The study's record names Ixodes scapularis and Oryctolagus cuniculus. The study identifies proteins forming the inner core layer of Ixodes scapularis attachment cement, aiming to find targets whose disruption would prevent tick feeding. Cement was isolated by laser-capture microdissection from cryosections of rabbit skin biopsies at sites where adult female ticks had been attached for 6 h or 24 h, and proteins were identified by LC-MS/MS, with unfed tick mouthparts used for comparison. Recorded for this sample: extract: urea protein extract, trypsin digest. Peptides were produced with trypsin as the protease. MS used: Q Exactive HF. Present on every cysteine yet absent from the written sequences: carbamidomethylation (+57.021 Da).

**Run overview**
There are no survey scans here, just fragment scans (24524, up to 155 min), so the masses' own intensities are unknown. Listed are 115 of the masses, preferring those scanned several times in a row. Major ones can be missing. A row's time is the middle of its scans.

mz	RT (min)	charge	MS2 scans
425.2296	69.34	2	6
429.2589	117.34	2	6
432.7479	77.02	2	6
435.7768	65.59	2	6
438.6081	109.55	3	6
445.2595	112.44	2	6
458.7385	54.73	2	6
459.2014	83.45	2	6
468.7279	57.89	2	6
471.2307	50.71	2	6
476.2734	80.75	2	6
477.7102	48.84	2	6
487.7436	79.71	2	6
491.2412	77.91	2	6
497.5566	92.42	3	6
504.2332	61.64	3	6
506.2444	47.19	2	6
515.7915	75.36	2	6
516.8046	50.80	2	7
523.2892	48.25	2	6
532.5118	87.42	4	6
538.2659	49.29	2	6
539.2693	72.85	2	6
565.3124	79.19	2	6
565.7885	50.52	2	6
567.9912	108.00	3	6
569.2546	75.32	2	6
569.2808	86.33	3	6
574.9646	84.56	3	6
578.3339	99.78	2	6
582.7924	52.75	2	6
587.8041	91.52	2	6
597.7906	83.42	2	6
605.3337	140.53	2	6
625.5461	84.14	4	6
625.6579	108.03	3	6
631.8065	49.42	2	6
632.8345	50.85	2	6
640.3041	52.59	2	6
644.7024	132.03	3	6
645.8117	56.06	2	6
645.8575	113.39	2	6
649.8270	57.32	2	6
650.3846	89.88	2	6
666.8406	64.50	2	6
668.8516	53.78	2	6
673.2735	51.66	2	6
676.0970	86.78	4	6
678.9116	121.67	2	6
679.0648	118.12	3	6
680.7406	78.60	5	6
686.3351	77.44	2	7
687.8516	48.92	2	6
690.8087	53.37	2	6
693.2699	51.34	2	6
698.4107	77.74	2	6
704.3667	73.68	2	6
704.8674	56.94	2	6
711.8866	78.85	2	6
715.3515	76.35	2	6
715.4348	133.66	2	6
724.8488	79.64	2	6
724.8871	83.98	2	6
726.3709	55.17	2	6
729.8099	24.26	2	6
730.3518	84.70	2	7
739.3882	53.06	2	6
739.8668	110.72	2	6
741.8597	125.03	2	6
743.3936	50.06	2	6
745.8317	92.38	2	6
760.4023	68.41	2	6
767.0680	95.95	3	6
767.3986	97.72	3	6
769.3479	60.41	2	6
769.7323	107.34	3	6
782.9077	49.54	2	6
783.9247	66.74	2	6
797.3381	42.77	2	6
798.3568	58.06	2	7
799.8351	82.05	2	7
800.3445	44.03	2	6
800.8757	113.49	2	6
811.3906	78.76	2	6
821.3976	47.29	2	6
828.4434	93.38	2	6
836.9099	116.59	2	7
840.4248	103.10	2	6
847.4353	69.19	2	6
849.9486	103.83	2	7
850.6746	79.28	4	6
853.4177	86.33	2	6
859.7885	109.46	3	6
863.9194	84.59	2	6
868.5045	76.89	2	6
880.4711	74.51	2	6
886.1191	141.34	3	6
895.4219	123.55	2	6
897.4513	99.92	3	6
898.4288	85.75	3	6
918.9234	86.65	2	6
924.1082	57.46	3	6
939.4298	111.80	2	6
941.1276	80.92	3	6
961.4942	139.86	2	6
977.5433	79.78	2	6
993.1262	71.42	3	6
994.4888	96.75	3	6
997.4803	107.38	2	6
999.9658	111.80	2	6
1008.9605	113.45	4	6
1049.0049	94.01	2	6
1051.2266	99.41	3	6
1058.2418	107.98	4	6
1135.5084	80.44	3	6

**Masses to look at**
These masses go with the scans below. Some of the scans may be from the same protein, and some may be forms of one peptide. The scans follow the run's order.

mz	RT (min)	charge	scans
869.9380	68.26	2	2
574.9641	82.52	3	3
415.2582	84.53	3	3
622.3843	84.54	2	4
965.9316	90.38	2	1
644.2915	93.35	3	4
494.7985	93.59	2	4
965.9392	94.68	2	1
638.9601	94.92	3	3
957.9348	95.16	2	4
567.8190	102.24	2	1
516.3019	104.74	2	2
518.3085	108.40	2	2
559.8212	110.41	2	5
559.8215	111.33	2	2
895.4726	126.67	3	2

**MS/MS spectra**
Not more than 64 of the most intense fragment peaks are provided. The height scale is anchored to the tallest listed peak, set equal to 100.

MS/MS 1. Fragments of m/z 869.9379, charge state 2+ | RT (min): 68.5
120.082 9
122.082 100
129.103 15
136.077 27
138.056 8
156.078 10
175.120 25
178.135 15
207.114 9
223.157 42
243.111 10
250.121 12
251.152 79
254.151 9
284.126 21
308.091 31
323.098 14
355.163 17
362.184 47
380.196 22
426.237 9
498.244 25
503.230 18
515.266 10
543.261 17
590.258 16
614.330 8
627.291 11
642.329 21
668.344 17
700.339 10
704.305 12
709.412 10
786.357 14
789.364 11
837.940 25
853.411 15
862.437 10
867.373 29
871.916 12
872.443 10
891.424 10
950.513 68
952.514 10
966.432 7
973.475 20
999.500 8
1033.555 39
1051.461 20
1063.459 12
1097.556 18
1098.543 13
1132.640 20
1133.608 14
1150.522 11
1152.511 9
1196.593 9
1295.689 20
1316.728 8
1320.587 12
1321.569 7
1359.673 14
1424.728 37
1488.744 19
Peptide call: HLEYVM(+15.99)PIIEGHER - high
From: Putative vitellogenin-1 (A0A4D5RGV6)
Marked peaks: 136.077 (immonium Y) | 175.120 (y1) | 223.157 (a2) | 251.152 (b2) | 362.184 (b3-H2O) | 380.196 (b3) | 498.244 (y4) | 515.266 (a4) | 543.261 (b4) | 614.330 (a5) | 627.291 (y5) | 642.329 (b5) | 789.364 (b6) | 837.940 (parent-CH4SO^2+) | 950.513 (y8) | 999.500 (b8) | 1033.555 (y9-CH4SO) | 1097.556 (y9) | 1295.689 (y11-CH4SO) | 1359.673 (y11) | 1424.728 (y12-CH4SO) | 1488.744 (y12)

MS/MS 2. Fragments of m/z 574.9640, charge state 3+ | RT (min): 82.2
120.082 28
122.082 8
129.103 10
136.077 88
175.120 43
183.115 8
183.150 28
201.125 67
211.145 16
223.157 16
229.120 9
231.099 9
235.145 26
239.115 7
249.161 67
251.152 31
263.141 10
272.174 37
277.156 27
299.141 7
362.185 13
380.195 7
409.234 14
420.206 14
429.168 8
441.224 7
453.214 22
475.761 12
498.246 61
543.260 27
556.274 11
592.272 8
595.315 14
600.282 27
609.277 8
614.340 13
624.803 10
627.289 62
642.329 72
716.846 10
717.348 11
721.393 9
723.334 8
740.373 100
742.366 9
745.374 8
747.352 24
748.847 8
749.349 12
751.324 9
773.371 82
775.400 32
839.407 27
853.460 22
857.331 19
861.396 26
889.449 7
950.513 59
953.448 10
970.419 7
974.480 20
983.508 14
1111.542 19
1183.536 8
Against scan 1, this peptide measures about 15.99 Da lighter. Recurring here: that scan's b2, b3, b4, b5, y1, y4, y5 and y8. Moved by the same mass: scan 1's b6 to 773.371, b8 to 983.508.
Peptide call: HLEYVMPIIEGHER - high
From: Putative vitellogenin-1 (A0A4D5RGV6)
Marked peaks: 136.077 (immonium Y) | 175.120 (y1) | 183.150 (internal PI-CO) | 211.145 (internal PI) | 223.157 (a2) | 235.145 (internal YV-CO) | 251.152 (b2) | 263.141 (internal YV) | 362.185 (b3-H2O) | 380.195 (b3) | 441.224 (y3) | 475.761 (y8^2+) | 498.246 (y4) | 543.260 (b4) | 609.277 (y5-H2O) | 627.289 (y5) | 642.329 (b5) | 740.373 (y6) | 745.374 (a6) | 773.371 (b6) | 853.460 (y7) | 950.513 (y8) | 983.508 (b8)
Likely co-fragmented peptide: DLM(+15.99)THHLNFFYDR [z=3] - 229.120 (b2) | 453.214 (y3) | 600.282 (y4) | 747.352 (y5) | 751.324 (b6) | 861.396 (y6) | 974.480 (y7) | 1111.542 (y8)

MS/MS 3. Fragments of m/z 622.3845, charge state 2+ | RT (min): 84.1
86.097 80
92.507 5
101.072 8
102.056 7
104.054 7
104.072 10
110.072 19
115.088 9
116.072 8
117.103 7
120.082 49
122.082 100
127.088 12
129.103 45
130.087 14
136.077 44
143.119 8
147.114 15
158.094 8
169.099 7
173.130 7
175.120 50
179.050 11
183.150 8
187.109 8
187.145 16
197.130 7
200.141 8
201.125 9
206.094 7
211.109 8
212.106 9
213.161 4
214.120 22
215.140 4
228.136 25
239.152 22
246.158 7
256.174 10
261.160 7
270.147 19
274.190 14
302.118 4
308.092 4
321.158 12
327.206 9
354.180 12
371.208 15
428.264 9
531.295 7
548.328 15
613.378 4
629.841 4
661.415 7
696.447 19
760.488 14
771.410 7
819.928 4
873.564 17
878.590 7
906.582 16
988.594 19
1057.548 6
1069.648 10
Peptide call: VRDIVLPIYR - high
From: Putative vitellogenin-1 (A0A4D5RGV6)
Marked peaks: 86.097 (immonium L/I) | 136.077 (immonium Y) | 158.094 (y1-NH3) | 175.120 (y1) | 239.152 (b2-NH3) | 321.158 (y2-NH3) | 354.180 (b3-NH3) | 371.208 (b3) | 531.295 (y4-NH3) | 548.328 (y4) | 613.378 (parent-H2O^2+) | 661.415 (y5) | 696.447 (b6) | 760.488 (y6) | 873.564 (y7) | 878.590 (a8) | 906.582 (b8) | 988.594 (y8) | 1069.648 (b9)

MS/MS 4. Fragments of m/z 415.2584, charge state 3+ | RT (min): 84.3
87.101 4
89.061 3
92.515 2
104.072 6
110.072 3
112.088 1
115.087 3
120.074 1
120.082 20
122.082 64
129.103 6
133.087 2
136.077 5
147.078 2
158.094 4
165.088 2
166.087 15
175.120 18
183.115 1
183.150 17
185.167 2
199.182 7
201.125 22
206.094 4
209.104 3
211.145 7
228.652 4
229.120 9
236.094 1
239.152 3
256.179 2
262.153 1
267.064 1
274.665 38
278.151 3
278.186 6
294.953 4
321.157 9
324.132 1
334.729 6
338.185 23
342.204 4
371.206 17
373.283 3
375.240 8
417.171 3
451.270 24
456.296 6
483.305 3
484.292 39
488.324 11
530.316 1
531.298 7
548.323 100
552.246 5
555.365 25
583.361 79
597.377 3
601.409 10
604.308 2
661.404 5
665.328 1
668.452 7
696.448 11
Same neutral mass as scan 3, in a different charge state and at about the same time. The peaks in common include scan 3's b3, b6, y1, y4 and y5.
Peptide call: VRDIVLPIYR - high
From: Putative vitellogenin-1 (A0A4D5RGV6)
Marked peaks: 112.088 (immonium R-NH3) | 120.082 (b2-NH3^2+) | 136.077 (immonium Y) | 158.094 (y1-NH3) | 175.120 (y1) | 183.150 (internal LP-CO) | 201.125 (internal DI-CO) | 211.145 (internal LP) | 229.120 (internal DI) | 239.152 (b2-NH3) | 256.179 (b2) | 274.665 (y4^2+) | 321.157 (y2-NH3) | 338.185 (y2) | 371.206 (b3) | 451.270 (y3) | 456.296 (a4) | 484.292 (b4) | 530.316 (y4-H2O) | 531.298 (y4-NH3) | 548.323 (y4) | 555.365 (a5) | 583.361 (b5) | 661.404 (y5) | 668.452 (a6) | 696.448 (b6)

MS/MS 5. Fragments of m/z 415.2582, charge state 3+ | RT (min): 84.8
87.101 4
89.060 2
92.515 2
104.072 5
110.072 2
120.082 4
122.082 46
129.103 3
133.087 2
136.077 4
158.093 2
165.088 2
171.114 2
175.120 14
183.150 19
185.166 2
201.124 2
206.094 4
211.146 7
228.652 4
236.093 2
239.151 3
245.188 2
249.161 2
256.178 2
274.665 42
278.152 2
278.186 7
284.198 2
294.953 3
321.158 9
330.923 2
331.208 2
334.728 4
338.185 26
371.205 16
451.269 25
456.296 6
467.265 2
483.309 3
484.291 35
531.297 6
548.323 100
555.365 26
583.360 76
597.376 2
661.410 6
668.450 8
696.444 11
Same precursor as scan 4. Shared peaks include that scan's b5, b6, y1, y2, y3, y4, y4^2+ and y5.
Peptide call: VRDIVLPIYR - high
From: Putative vitellogenin-1 (A0A4D5RGV6)
Marked peaks: 120.082 (b2-NH3^2+) | 136.077 (immonium Y) | 158.093 (y1-NH3) | 175.120 (y1) | 183.150 (internal LP-CO) | 211.146 (internal LP) | 239.151 (b2-NH3) | 256.178 (b2) | 274.665 (y4^2+) | 321.158 (y2-NH3) | 331.208 (y5^2+) | 338.185 (y2) | 371.205 (b3) | 451.269 (y3) | 456.296 (a4) | 467.265 (b4-NH3) | 484.291 (b4) | 531.297 (y4-NH3) | 548.323 (y4) | 555.365 (a5) | 583.360 (b5) | 661.410 (y5) | 668.450 (a6) | 696.444 (b6)

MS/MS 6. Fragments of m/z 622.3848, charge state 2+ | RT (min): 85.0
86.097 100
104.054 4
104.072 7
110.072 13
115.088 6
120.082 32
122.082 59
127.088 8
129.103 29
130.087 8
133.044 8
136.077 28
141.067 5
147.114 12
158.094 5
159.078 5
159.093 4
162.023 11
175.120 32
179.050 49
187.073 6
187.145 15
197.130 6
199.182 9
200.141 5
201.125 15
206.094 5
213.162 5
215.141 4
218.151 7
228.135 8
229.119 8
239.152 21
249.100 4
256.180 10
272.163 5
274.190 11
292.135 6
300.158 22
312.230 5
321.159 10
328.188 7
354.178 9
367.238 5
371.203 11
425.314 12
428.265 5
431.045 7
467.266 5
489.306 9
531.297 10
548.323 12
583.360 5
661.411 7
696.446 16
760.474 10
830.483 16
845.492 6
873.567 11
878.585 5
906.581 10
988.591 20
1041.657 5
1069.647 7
Same precursor as scan 3. Recurring here: that scan's b8, b9, y1, y4, y5, y6, y7 and y8.
Peptide call: VRDIVLPIYR - high
From: Putative vitellogenin-1 (A0A4D5RGV6)
Marked peaks: 86.097 (immonium L/I) | 136.077 (immonium Y) | 158.094 (y1-NH3) | 175.120 (y1) | 201.125 (internal DI-CO) | 213.162 (internal IV) | 229.119 (internal DI) | 239.152 (b2-NH3) | 256.180 (b2) | 321.159 (y2-NH3) | 328.188 (internal DIV) | 354.178 (b3-NH3) | 371.203 (b3) | 467.266 (b4-NH3) | 531.297 (y4-NH3) | 548.323 (y4) | 583.360 (b5) | 661.411 (y5) | 696.446 (b6) | 760.474 (y6) | 873.567 (y7) | 878.585 (a8) | 906.581 (b8) | 988.591 (y8) | 1041.657 (a9) | 1069.647 (b9)

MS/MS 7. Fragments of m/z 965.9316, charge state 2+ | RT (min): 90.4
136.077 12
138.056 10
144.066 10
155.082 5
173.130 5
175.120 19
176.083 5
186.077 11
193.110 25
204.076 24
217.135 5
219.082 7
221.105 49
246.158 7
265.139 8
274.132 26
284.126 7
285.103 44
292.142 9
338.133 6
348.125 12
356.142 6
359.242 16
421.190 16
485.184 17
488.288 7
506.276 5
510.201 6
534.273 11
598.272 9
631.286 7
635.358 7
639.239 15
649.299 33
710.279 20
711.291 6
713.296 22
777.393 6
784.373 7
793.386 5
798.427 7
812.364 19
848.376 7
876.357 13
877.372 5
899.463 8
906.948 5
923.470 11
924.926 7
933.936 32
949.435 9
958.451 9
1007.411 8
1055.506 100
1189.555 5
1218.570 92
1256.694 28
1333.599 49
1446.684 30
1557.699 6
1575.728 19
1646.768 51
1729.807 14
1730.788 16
Peptide call: HM(+15.99)AELDYPCYFEIAR - high
From: Putative vitellogenin-1 (A0A4D5RGV6)
Marked peaks: 136.077 (immonium Y) | 175.120 (y1) | 219.082 (internal M(+15.99)A) | 221.105 (b2-CH4SO) | 246.158 (y2) | 285.103 (b2) | 292.142 (b3-CH4SO) | 338.133 (b3-H2O) | 348.125 (internal M(+15.99)AE) | 356.142 (b3) | 359.242 (y3) | 485.184 (b4) | 488.288 (y4) | 534.273 (b5-CH4SO) | 598.272 (b5) | 635.358 (y5) | 649.299 (b6-CH4SO) | 713.296 (b6) | 798.427 (y6) | 812.364 (b7-CH4SO) | 876.357 (b7) | 933.936 (parent-CH4SO^2+) | 958.451 (y7) | 1055.506 (y8) | 1218.570 (y9) | 1333.599 (y10) | 1446.684 (y11) | 1575.728 (y12) | 1646.768 (y13) | 1729.807 (y14-CH4SO)

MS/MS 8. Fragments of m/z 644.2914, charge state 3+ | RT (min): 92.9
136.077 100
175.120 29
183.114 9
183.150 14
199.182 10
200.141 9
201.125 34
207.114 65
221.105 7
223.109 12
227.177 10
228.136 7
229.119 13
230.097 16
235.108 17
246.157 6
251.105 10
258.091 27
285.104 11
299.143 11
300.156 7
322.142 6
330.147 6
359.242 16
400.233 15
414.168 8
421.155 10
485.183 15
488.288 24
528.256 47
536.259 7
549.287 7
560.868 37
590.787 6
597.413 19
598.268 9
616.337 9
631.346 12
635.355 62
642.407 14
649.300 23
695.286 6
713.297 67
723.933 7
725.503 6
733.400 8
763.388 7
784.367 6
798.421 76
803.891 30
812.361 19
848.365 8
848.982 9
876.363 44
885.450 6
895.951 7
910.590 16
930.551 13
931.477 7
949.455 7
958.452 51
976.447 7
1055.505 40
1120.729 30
Same neutral mass as scan 7, at another charge, but 3 min later. Shared peaks include scan 7's y1, y2, y3, y4, y5, y6, y7 and y8.
Peptide call: HM(+15.99)AELDYPCYFEIAR - high
From: Putative vitellogenin-1 (A0A4D5RGV6)
Marked peaks: 136.077 (immonium Y) | 175.120 (y1) | 201.125 (internal LD-CO) | 221.105 (b2-CH4SO) | 229.119 (internal LD) | 230.097 (internal PC-CO) | 246.157 (y2) | 258.091 (internal PC) | 285.104 (b2) | 359.242 (y3) | 421.155 (internal YPC) | 485.183 (b4) | 488.288 (y4) | 528.256 (y8^2+) | 598.268 (b5) | 635.355 (y5) | 649.300 (b6-CH4SO) | 695.286 (b6-H2O) | 713.297 (b6) | 798.421 (y6) | 812.361 (b7-CH4SO) | 848.365 (a7) | 876.363 (b7) | 958.452 (y7) | 1055.505 (y8)

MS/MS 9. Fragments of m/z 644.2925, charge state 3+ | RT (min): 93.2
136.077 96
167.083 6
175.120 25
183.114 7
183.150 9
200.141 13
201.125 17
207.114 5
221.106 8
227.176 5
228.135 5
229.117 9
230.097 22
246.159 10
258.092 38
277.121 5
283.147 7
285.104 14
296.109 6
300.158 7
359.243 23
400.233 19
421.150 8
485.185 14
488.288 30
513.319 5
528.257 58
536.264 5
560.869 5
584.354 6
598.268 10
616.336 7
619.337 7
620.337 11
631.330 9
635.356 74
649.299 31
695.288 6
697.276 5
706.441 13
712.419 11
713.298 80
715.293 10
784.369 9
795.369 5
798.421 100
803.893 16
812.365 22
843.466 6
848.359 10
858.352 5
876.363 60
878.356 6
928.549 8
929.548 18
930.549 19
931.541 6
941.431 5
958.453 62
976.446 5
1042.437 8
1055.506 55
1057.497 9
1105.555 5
Same precursor as scan 8 and at about the same time. Recurring here: that scan's y2, y3, y4, y5, y6, y7, y8 and y8^2+.
Peptide call: HM(+15.99)AELDYPCYFEIAR - high
From: Putative vitellogenin-1 (A0A4D5RGV6)
Marked peaks: 136.077 (immonium Y) | 175.120 (y1) | 221.106 (b2-CH4SO) | 230.097 (internal PC-CO) | 246.159 (y2) | 258.092 (internal PC) | 277.121 (internal FE) | 285.104 (b2) | 359.243 (y3) | 485.185 (b4) | 488.288 (y4) | 528.257 (y8^2+) | 598.268 (b5) | 635.356 (y5) | 649.299 (b6-CH4SO) | 695.288 (b6-H2O) | 713.298 (b6) | 798.421 (y6) | 812.365 (b7-CH4SO) | 858.352 (b7-H2O) | 876.363 (b7) | 941.431 (y7-NH3) | 958.453 (y7) | 1055.506 (y8)

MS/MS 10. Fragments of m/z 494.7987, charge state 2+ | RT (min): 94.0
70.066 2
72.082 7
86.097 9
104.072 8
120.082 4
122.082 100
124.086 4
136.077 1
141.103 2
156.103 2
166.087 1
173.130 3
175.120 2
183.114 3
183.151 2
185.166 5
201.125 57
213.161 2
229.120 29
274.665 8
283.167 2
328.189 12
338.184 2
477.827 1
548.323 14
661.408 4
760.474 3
Compared with scan 5, this peptide measures about 255.17 Da lighter. Shared peaks include scan 5's y1, y2, y4, y4^2+ and y5. Moved by the same mass: scan 5's b4 to 229.120 (b2 here), b5 to 328.189 (b3 here).
Peptide call: DIVLPIYR - high
From: Putative vitellogenin-1 (A0A4D5RGV6)
Marked peaks: 70.066 (immonium P) | 72.082 (immonium V) | 86.097 (immonium L/I) | 136.077 (immonium Y) | 175.120 (y1) | 185.166 (internal IV-CO) | 201.125 (a2) | 213.161 (internal IV) | 229.120 (b2) | 274.665 (y4^2+) | 328.189 (b3) | 338.184 (y2) | 548.323 (y4) | 661.408 (y5) | 760.474 (y6)

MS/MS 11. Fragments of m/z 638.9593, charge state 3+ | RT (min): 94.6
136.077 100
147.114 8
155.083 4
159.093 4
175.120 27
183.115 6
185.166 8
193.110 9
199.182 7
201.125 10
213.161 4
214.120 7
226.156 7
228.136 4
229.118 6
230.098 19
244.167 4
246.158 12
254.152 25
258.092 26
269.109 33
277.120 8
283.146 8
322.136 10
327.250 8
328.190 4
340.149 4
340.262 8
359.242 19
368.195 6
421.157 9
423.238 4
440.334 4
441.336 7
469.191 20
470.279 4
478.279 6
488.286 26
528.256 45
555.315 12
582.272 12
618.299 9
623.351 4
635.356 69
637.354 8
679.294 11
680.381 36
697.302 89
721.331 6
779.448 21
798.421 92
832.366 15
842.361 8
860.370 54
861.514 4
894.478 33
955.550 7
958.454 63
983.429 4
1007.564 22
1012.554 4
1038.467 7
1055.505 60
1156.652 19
Relative to scan 7, the neutral mass is about 15.99 Da lighter. Shared peaks include scan 7's y1, y2, y3, y4, y5, y6, y7 and y8. Shifted by that mass: scan 7's b2 to 269.109, b3 to 340.149, b4 to 469.191, b5 to 582.272, b6 to 697.302.
Peptide call: HMAELDYPCYFEIAR - high
From: Putative vitellogenin-1 (A0A4D5RGV6)
Marked peaks: 136.077 (immonium Y) | 175.120 (y1) | 201.125 (internal LD-CO) | 229.118 (internal LD) | 230.098 (internal PC-CO) | 246.158 (y2) | 258.092 (internal PC) | 269.109 (b2) | 277.120 (internal FE) | 322.136 (b3-H2O) | 340.149 (b3) | 359.242 (y3) | 421.157 (internal YPC) | 469.191 (b4) | 470.279 (y4-H2O) | 488.286 (y4) | 528.256 (y8^2+) | 582.272 (b5) | 635.356 (y5) | 679.294 (b6-H2O) | 697.302 (b6) | 798.421 (y6) | 832.366 (a7) | 842.361 (b7-H2O) | 860.370 (b7) | 958.454 (y7) | 1055.505 (y8)

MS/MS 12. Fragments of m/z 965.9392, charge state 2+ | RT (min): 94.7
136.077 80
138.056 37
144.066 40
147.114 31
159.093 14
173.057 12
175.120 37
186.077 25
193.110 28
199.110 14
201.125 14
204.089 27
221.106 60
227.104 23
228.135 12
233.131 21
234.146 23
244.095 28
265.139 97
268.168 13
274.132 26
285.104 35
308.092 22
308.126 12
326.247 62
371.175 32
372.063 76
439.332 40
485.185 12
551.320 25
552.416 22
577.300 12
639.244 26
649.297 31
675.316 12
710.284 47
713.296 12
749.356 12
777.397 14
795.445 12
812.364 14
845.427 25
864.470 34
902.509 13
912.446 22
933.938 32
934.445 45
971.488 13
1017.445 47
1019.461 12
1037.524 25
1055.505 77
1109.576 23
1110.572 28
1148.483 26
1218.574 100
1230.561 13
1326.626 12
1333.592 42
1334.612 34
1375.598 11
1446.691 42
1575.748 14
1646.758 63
The same neutral mass as scan 9, at another charge. Recurring here: that scan's b2, b4, b6, y1 and y8.
Peptide call: HM(+15.99)AELDYPCYFEIAR - fairly high
From: Putative vitellogenin-1 (A0A4D5RGV6)
Marked peaks: 136.077 (immonium Y) | 175.120 (y1) | 221.106 (b2-CH4SO) | 285.104 (b2) | 485.185 (b4) | 649.297 (b6-CH4SO) | 713.296 (b6) | 812.364 (b7-CH4SO) | 933.938 (parent-CH4SO^2+) | 934.445 (parent-CH4SO^2+ isotope) | 1055.505 (y8) | 1218.574 (y9) | 1333.592 (y10) | 1446.691 (y11) | 1646.758 (y13)

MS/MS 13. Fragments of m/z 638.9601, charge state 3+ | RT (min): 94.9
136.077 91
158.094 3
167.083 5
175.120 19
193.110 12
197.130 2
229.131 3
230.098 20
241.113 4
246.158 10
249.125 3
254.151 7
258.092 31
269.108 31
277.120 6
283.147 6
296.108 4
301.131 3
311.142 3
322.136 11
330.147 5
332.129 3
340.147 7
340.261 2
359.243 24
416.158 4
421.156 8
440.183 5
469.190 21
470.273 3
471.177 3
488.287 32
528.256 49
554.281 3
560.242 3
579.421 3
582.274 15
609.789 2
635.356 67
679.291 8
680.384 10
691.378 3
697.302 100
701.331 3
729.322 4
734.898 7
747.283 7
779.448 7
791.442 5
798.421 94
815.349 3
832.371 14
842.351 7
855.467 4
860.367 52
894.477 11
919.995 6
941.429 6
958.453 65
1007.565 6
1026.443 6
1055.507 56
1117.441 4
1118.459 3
Same precursor as scan 11 and at about the same time. Shared peaks include that scan's y2, y3, y4, y5, y6, y7, y8 and y8^2+.
Peptide call: HMAELDYPCYFEIAR - high
From: Putative vitellogenin-1 (A0A4D5RGV6)
Marked peaks: 136.077 (immonium Y) | 158.094 (y1-NH3) | 175.120 (y1) | 229.131 (y2-NH3) | 230.098 (internal PC-CO) | 241.113 (a2) | 246.158 (y2) | 249.125 (internal FE-CO) | 258.092 (internal PC) | 269.108 (b2) | 277.120 (internal FE) | 283.147 (internal YF-CO) | 311.142 (internal YF) | 322.136 (b3-H2O) | 332.129 (internal MAE) | 340.147 (b3) | 359.243 (y3) | 421.156 (internal YPC) | 440.183 (internal YFE) | 469.190 (b4) | 470.273 (y4-H2O) | 471.177 (internal CYF) | 488.287 (y4) | 528.256 (y8^2+) | 554.281 (a5) | 582.274 (b5) | 609.789 (y9^2+) | 635.356 (y5) | 679.291 (b6-H2O) | 697.302 (b6) | 798.421 (y6) | 832.371 (a7) | 842.351 (b7-H2O) | 860.367 (b7) | 941.429 (y7-NH3) | 958.453 (y7) | 1055.507 (y8)

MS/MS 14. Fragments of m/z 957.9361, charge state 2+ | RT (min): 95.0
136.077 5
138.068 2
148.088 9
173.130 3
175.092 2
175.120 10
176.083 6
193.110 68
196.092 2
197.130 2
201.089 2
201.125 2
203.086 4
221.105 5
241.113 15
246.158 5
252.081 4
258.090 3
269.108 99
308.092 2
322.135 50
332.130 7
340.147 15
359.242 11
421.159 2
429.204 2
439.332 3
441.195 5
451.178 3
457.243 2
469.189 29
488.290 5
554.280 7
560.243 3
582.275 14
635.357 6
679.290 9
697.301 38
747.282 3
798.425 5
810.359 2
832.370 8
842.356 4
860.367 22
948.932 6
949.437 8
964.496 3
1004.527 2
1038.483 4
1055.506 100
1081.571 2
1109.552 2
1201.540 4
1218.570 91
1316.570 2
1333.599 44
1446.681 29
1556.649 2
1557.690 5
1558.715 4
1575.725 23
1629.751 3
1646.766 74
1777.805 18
The same neutral mass as scan 13, at another charge and at about the same time. Recurring here: scan 13's b7, y1, y2, y3, y4, y5, y6 and y8.
Peptide call: HMAELDYPCYFEIAR - high
From: Putative vitellogenin-1 (A0A4D5RGV6)
Marked peaks: 136.077 (immonium Y) | 175.092 (internal MA-CO) | 175.120 (y1) | 201.089 (internal AE) | 203.086 (internal MA) | 241.113 (a2) | 246.158 (y2) | 258.090 (internal PC) | 269.108 (b2) | 322.135 (b3-H2O) | 332.130 (internal MAE) | 340.147 (b3) | 359.242 (y3) | 421.159 (internal YPC) | 429.204 (internal AELD) | 441.195 (a4) | 451.178 (b4-H2O) | 469.189 (b4) | 488.290 (y4) | 554.280 (a5) | 582.275 (b5) | 635.357 (y5) | 679.290 (b6-H2O) | 697.301 (b6) | 798.425 (y6) | 810.359 (internal PCYFEI) | 832.370 (a7) | 842.356 (b7-H2O) | 860.367 (b7) | 948.932 (parent-H2O^2+) | 949.437 (parent-H2O^2+ isotope) | 1038.483 (y8-NH3) | 1055.506 (y8) | 1201.540 (y9-NH3) | 1218.570 (y9) | 1316.570 (y10-NH3) | 1333.599 (y10) | 1446.681 (y11) | 1575.725 (y12) | 1629.751 (y13-NH3) | 1646.766 (y13) | 1777.805 (y14)

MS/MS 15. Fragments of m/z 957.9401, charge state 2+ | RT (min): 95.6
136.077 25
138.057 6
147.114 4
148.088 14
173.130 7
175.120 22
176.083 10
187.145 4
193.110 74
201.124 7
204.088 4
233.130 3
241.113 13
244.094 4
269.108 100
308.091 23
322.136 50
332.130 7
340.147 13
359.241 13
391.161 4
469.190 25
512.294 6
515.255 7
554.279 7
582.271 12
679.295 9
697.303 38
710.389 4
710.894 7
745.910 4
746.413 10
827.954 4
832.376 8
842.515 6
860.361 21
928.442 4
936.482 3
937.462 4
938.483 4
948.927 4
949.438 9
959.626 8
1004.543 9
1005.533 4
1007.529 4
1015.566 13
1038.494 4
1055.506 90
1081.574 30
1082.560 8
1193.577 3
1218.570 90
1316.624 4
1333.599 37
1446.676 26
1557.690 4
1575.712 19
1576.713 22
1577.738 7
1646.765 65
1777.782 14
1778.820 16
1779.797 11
Same neutral mass as scan 13, at another charge. Recurring here: that scan's b3, b4, b5, b6, b7, y1, y3 and y8.
Peptide call: HMAELDYPCYFEIAR - high
From: Putative vitellogenin-1 (A0A4D5RGV6)
Marked peaks: 136.077 (immonium Y) | 175.120 (y1) | 241.113 (a2) | 269.108 (b2) | 322.136 (b3-H2O) | 332.130 (internal MAE) | 340.147 (b3) | 359.241 (y3) | 469.190 (b4) | 554.279 (a5) | 582.271 (b5) | 679.295 (b6-H2O) | 697.303 (b6) | 832.376 (a7) | 860.361 (b7) | 948.927 (parent-H2O^2+) | 1055.506 (y8) | 1218.570 (y9) | 1333.599 (y10) | 1446.676 (y11) | 1575.712 (y12) | 1576.713 (y12 isotope) | 1646.765 (y13)

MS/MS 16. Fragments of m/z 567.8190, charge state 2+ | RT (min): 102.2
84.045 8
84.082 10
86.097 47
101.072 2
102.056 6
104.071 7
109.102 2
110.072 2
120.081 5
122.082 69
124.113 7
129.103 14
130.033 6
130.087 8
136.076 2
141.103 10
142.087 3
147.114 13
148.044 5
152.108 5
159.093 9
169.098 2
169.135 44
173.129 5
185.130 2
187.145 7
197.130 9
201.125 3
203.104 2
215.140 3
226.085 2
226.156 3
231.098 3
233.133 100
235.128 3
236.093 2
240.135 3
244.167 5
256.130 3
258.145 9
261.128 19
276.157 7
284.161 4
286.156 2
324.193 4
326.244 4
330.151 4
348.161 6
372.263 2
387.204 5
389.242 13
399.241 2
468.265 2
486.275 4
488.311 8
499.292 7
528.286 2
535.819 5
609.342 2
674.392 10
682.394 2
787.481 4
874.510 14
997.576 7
Peptide call: M(+15.99)ISIWVLEK - high
From: Putative vitellogenin-1 (A0A4D5RGV6)
Marked peaks: 84.045 (immonium E-H2O) | 84.082 (immonium K-NH3) | 86.097 (immonium L/I) | 102.056 (immonium E) | 129.103 (y1-H2O) | 130.087 (y1-NH3) | 147.114 (y1) | 159.093 (immonium W) | 173.129 (internal IS-CO) | 197.130 (b2-CH4SO) | 201.125 (internal IS) | 233.133 (a2) | 258.145 (y2-H2O) | 261.128 (b2) | 276.157 (y2) | 284.161 (b3-CH4SO) | 286.156 (internal WV) | 330.151 (b3-H2O) | 348.161 (b3) | 387.204 (internal SIW) | 389.242 (y3) | 399.241 (internal IWV) | 486.275 (internal SIWV) | 488.311 (y4) | 528.286 (internal WVLE) | 535.819 (parent-CH4SO^2+) | 674.392 (y5) | 682.394 (b6-CH4SO) | 787.481 (y6) | 874.510 (y7)

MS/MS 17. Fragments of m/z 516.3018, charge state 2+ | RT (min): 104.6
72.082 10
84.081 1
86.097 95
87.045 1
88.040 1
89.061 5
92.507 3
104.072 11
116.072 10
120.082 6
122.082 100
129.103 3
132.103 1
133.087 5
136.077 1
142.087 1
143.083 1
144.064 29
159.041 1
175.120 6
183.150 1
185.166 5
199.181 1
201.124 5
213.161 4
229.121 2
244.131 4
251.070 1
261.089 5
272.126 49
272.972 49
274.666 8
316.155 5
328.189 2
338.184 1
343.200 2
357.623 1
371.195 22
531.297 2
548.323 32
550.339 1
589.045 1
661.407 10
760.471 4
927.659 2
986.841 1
Relative to scan 10, this peptide measures about 43.01 Da heavier. Shared peaks include that scan's y1, y2, y4, y4^2+, y5 and y6. Shifted by that mass: scan 10's b2 to 272.126, b3 to 371.195.
Peptide call: (+43.01)-DIVLPIYR - fairly high
From: Putative vitellogenin-1 (A0A4D5RGV6)
Marked peaks: 72.082 (immonium V) | 86.097 (immonium L/I) | 88.040 (immonium D) | 136.077 (immonium Y) | 159.041 (b1) | 175.120 (y1) | 185.166 (internal IV-CO) | 213.161 (internal IV) | 244.131 (a2) | 272.126 (b2) | 274.666 (y4^2+) | 338.184 (y2) | 343.200 (a3) | 371.195 (b3) | 531.297 (y4-NH3) | 548.323 (y4) | 661.407 (y5) | 760.471 (y6)

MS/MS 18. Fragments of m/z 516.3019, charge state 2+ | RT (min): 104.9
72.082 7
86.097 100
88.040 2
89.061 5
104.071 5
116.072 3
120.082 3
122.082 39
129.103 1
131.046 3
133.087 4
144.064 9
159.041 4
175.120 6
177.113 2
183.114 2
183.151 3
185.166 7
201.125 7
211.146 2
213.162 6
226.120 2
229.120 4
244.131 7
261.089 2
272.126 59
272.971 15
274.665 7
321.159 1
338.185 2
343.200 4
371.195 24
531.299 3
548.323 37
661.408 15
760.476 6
The same precursor as scan 17 and at about the same time. The peaks in common include that scan's b2, b3, y1, y2, y4, y4^2+, y5 and y6.
Peptide call: (+43.01)-DIVLPIYR - fairly high
From: Putative vitellogenin-1 (A0A4D5RGV6)
Marked peaks: 72.082 (immonium V) | 86.097 (immonium L/I) | 88.040 (immonium D) | 131.046 (a1) | 159.041 (b1) | 175.120 (y1) | 183.151 (internal LP-CO) | 185.166 (internal IV-CO) | 211.146 (internal LP) | 213.162 (internal IV) | 244.131 (a2) | 272.126 (b2) | 274.665 (y4^2+) | 321.159 (y2-NH3) | 338.185 (y2) | 343.200 (a3) | 371.195 (b3) | 531.299 (y4-NH3) | 548.323 (y4) | 661.408 (y5) | 760.476 (y6)

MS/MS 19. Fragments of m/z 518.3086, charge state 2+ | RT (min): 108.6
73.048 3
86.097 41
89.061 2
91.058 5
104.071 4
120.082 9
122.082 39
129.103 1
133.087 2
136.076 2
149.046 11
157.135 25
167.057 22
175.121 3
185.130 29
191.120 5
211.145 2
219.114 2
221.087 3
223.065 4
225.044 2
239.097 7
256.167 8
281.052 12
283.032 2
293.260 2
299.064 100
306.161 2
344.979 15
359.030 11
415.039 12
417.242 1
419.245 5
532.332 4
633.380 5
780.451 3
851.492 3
Peptide call: LAAFTILMR - high
From: Putative vitellogenin-1 (A0A4D5RGV6)
Marked peaks: 86.097 (immonium L/I) | 120.082 (immonium F) | 157.135 (a2) | 175.121 (y1) | 185.130 (b2) | 256.167 (b3) | 306.161 (y2) | 417.242 (y7-H2O^2+) | 419.245 (y3) | 532.332 (y4) | 633.380 (y5) | 780.451 (y6) | 851.492 (y7)

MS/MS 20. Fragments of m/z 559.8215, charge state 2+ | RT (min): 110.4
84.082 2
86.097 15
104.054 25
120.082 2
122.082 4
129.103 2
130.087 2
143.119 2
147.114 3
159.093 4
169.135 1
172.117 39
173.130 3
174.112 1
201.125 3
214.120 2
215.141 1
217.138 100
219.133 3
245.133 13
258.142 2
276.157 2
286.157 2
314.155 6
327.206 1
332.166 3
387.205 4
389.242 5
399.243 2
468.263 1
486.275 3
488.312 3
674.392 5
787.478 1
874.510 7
Relative to scan 16, this peptide measures about 15.99 Da lighter. Recurring here: scan 16's y1, y2, y3, y4, y5, y6 and y7. Moved by the same mass: that scan's b2 to 245.133, b3 to 332.166.
Peptide call: MISIWVLEK - high
From: Putative vitellogenin-1 (A0A4D5RGV6)
Marked peaks: 84.082 (immonium K-NH3) | 86.097 (immonium L/I) | 104.054 (immonium M) | 129.103 (y1-H2O) | 130.087 (y1-NH3) | 147.114 (y1) | 159.093 (immonium W) | 173.130 (internal IS-CO) | 201.125 (internal IS) | 217.138 (a2) | 245.133 (b2) | 276.157 (y2) | 286.157 (internal WV) | 314.155 (b3-H2O) | 332.166 (b3) | 387.205 (internal SIW) | 389.242 (y3) | 399.243 (internal IWV) | 486.275 (internal SIWV) | 488.312 (y4) | 674.392 (y5) | 787.478 (y6) | 874.510 (y7)

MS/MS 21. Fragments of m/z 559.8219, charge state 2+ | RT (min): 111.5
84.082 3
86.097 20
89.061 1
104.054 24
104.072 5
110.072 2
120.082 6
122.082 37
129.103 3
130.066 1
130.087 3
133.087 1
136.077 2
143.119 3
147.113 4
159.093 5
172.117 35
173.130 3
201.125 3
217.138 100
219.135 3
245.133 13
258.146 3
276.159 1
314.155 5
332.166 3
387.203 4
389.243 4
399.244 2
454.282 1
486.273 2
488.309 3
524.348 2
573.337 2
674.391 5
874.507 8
Same precursor as scan 20. Recurring here: scan 20's b2, b3, y1, y2, y3, y4, y5 and y7.
Peptide call: MISIWVLEK - high
From: Putative vitellogenin-1 (A0A4D5RGV6)
Marked peaks: 84.082 (immonium K-NH3) | 86.097 (immonium L/I) | 104.054 (immonium M) | 129.103 (y1-H2O) | 130.087 (y1-NH3) | 147.113 (y1) | 159.093 (immonium W) | 173.130 (internal IS-CO) | 201.125 (internal IS) | 217.138 (a2) | 245.133 (b2) | 258.146 (y2-H2O) | 276.159 (y2) | 314.155 (b3-H2O) | 332.166 (b3) | 387.203 (internal SIW) | 389.243 (y3) | 399.244 (internal IWV) | 486.273 (internal SIWV) | 488.309 (y4) | 674.391 (y5) | 874.507 (y7)

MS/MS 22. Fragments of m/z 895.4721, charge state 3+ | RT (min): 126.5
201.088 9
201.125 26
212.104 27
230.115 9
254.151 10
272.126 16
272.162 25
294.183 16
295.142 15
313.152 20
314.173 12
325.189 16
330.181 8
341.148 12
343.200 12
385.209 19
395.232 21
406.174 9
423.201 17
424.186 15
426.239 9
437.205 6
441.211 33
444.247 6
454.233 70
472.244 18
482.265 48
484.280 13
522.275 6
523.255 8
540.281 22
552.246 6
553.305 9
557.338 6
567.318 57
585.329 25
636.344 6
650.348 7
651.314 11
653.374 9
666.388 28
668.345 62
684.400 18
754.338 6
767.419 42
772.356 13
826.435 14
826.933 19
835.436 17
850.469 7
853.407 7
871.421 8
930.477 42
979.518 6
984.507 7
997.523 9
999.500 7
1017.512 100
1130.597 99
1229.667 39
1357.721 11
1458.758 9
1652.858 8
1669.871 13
Peptide call: SIAAELVTTEPNTQVISYVWSTFK - high
From: Putative vitellogenin-1 (A0A4D5RGV6)
Marked peaks: 201.088 (internal AE) | 201.125 (b2) | 212.104 (internal PN) | 230.115 (internal TQ) | 254.151 (b3-H2O) | 272.126 (internal AAE) | 272.162 (b3) | 294.183 (y2) | 295.142 (internal PNT-H2O) | 313.152 (internal PNT) | 314.173 (internal AEL) | 325.189 (b4-H2O) | 341.148 (internal EPN) | 343.200 (b4) | 385.209 (internal IAAE) | 395.232 (y3) | 441.211 (internal PNTQ) | 444.247 (a5) | 454.233 (b5-H2O) | 472.244 (b5) | 482.265 (y4) | 540.281 (internal PNTQV) | 567.318 (b6-H2O) | 585.329 (b6) | 651.314 (y5-NH3) | 666.388 (b7-H2O) | 668.345 (y5) | 684.400 (b7) | 767.419 (y6) | 826.435 (y14-H2O^2+) | 826.933 (y14-NH3^2+) | 835.436 (y14^2+) | 930.477 (y7) | 997.523 (b10-H2O) | 999.500 (y8-H2O) | 1017.512 (y8) | 1130.597 (y9) | 1229.667 (y10) | 1357.721 (y11) | 1652.858 (y14-NH3) | 1669.871 (y14)

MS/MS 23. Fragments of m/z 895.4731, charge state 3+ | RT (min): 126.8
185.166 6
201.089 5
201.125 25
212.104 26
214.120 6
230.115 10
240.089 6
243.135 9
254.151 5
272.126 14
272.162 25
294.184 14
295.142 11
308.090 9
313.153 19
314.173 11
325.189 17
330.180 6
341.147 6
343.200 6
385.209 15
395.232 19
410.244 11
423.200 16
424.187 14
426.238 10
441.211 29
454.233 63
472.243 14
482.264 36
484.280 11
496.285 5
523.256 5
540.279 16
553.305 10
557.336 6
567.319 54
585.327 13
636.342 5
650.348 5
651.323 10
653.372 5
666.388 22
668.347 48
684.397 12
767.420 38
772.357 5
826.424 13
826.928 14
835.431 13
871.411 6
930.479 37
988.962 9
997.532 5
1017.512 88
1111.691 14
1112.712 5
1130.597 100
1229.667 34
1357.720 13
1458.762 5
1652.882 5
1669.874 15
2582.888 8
The same precursor as scan 22 and at about the same time. Shared peaks include scan 22's y6, y7, y8, y9, y10, y11, y14 and y14^2+.
Peptide call: SIAAELVTTEPNTQVISYVWSTFK - high
From: Putative vitellogenin-1 (A0A4D5RGV6)
Marked peaks: 201.089 (internal AE) | 201.125 (b2) | 212.104 (internal PN) | 230.115 (internal TQ) | 243.135 (internal EL) | 254.151 (b3-H2O) | 272.126 (internal AAE) | 272.162 (b3) | 294.184 (y2) | 295.142 (internal PNT-H2O) | 313.153 (internal PNT) | 314.173 (internal AEL) | 325.189 (b4-H2O) | 341.147 (internal EPN) | 343.200 (b4) | 385.209 (internal IAAE) | 395.232 (y3) | 441.211 (internal PNTQ) | 454.233 (b5-H2O) | 472.243 (b5) | 482.264 (y4) | 540.279 (internal PNTQV) | 557.336 (a6) | 567.319 (b6-H2O) | 585.327 (b6) | 651.323 (y5-NH3) | 666.388 (b7-H2O) | 668.347 (y5) | 684.397 (b7) | 767.420 (y6) | 826.928 (y14-NH3^2+) | 835.431 (y14^2+) | 930.479 (y7) | 997.532 (b10-H2O) | 1017.512 (y8) | 1130.597 (y9) | 1229.667 (y10) | 1357.720 (y11) | 1458.762 (y12) | 1669.874 (y14)

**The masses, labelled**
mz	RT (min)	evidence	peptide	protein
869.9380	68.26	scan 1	HLEYVM(+15.99)PIIEGHER	Putative vitellogenin-1 (A0A4D5RGV6)
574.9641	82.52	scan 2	HLEYVMPIIEGHER	Putative vitellogenin-1 (A0A4D5RGV6)
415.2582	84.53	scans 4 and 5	VRDIVLPIYR	Putative vitellogenin-1 (A0A4D5RGV6)
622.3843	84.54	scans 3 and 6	VRDIVLPIYR	Putative vitellogenin-1 (A0A4D5RGV6)
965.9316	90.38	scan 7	HM(+15.99)AELDYPCYFEIAR	Putative vitellogenin-1 (A0A4D5RGV6)
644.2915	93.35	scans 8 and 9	HM(+15.99)AELDYPCYFEIAR	Putative vitellogenin-1 (A0A4D5RGV6)
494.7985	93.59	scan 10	DIVLPIYR	Putative vitellogenin-1 (A0A4D5RGV6)
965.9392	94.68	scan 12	HM(+15.99)AELDYPCYFEIAR	Putative vitellogenin-1 (A0A4D5RGV6)
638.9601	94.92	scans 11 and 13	HMAELDYPCYFEIAR	Putative vitellogenin-1 (A0A4D5RGV6)
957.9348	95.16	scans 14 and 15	HMAELDYPCYFEIAR	Putative vitellogenin-1 (A0A4D5RGV6)
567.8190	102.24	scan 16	M(+15.99)ISIWVLEK	Putative vitellogenin-1 (A0A4D5RGV6)
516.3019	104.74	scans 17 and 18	(+43.01)-DIVLPIYR	Putative vitellogenin-1 (A0A4D5RGV6)
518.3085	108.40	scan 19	LAAFTILMR	Putative vitellogenin-1 (A0A4D5RGV6)
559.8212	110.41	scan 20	MISIWVLEK	Putative vitellogenin-1 (A0A4D5RGV6)
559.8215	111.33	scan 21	MISIWVLEK	Putative vitellogenin-1 (A0A4D5RGV6)
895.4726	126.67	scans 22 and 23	SIAAELVTTEPNTQVISYVWSTFK	Putative vitellogenin-1 (A0A4D5RGV6)

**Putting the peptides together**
- Scans 1, 2, 3, 4, 5, 6, 7, 8, 9, 10, 11, 12, 13, 14, 15, 16, 17, 18, 19, 20, 21, 22 and 23: 7 peptides of Putative vitellogenin-1 (A0A4D5RGV6). These scans cover residues 575-583, 592-601, 611-619 and 629-681 of its 1693 residues.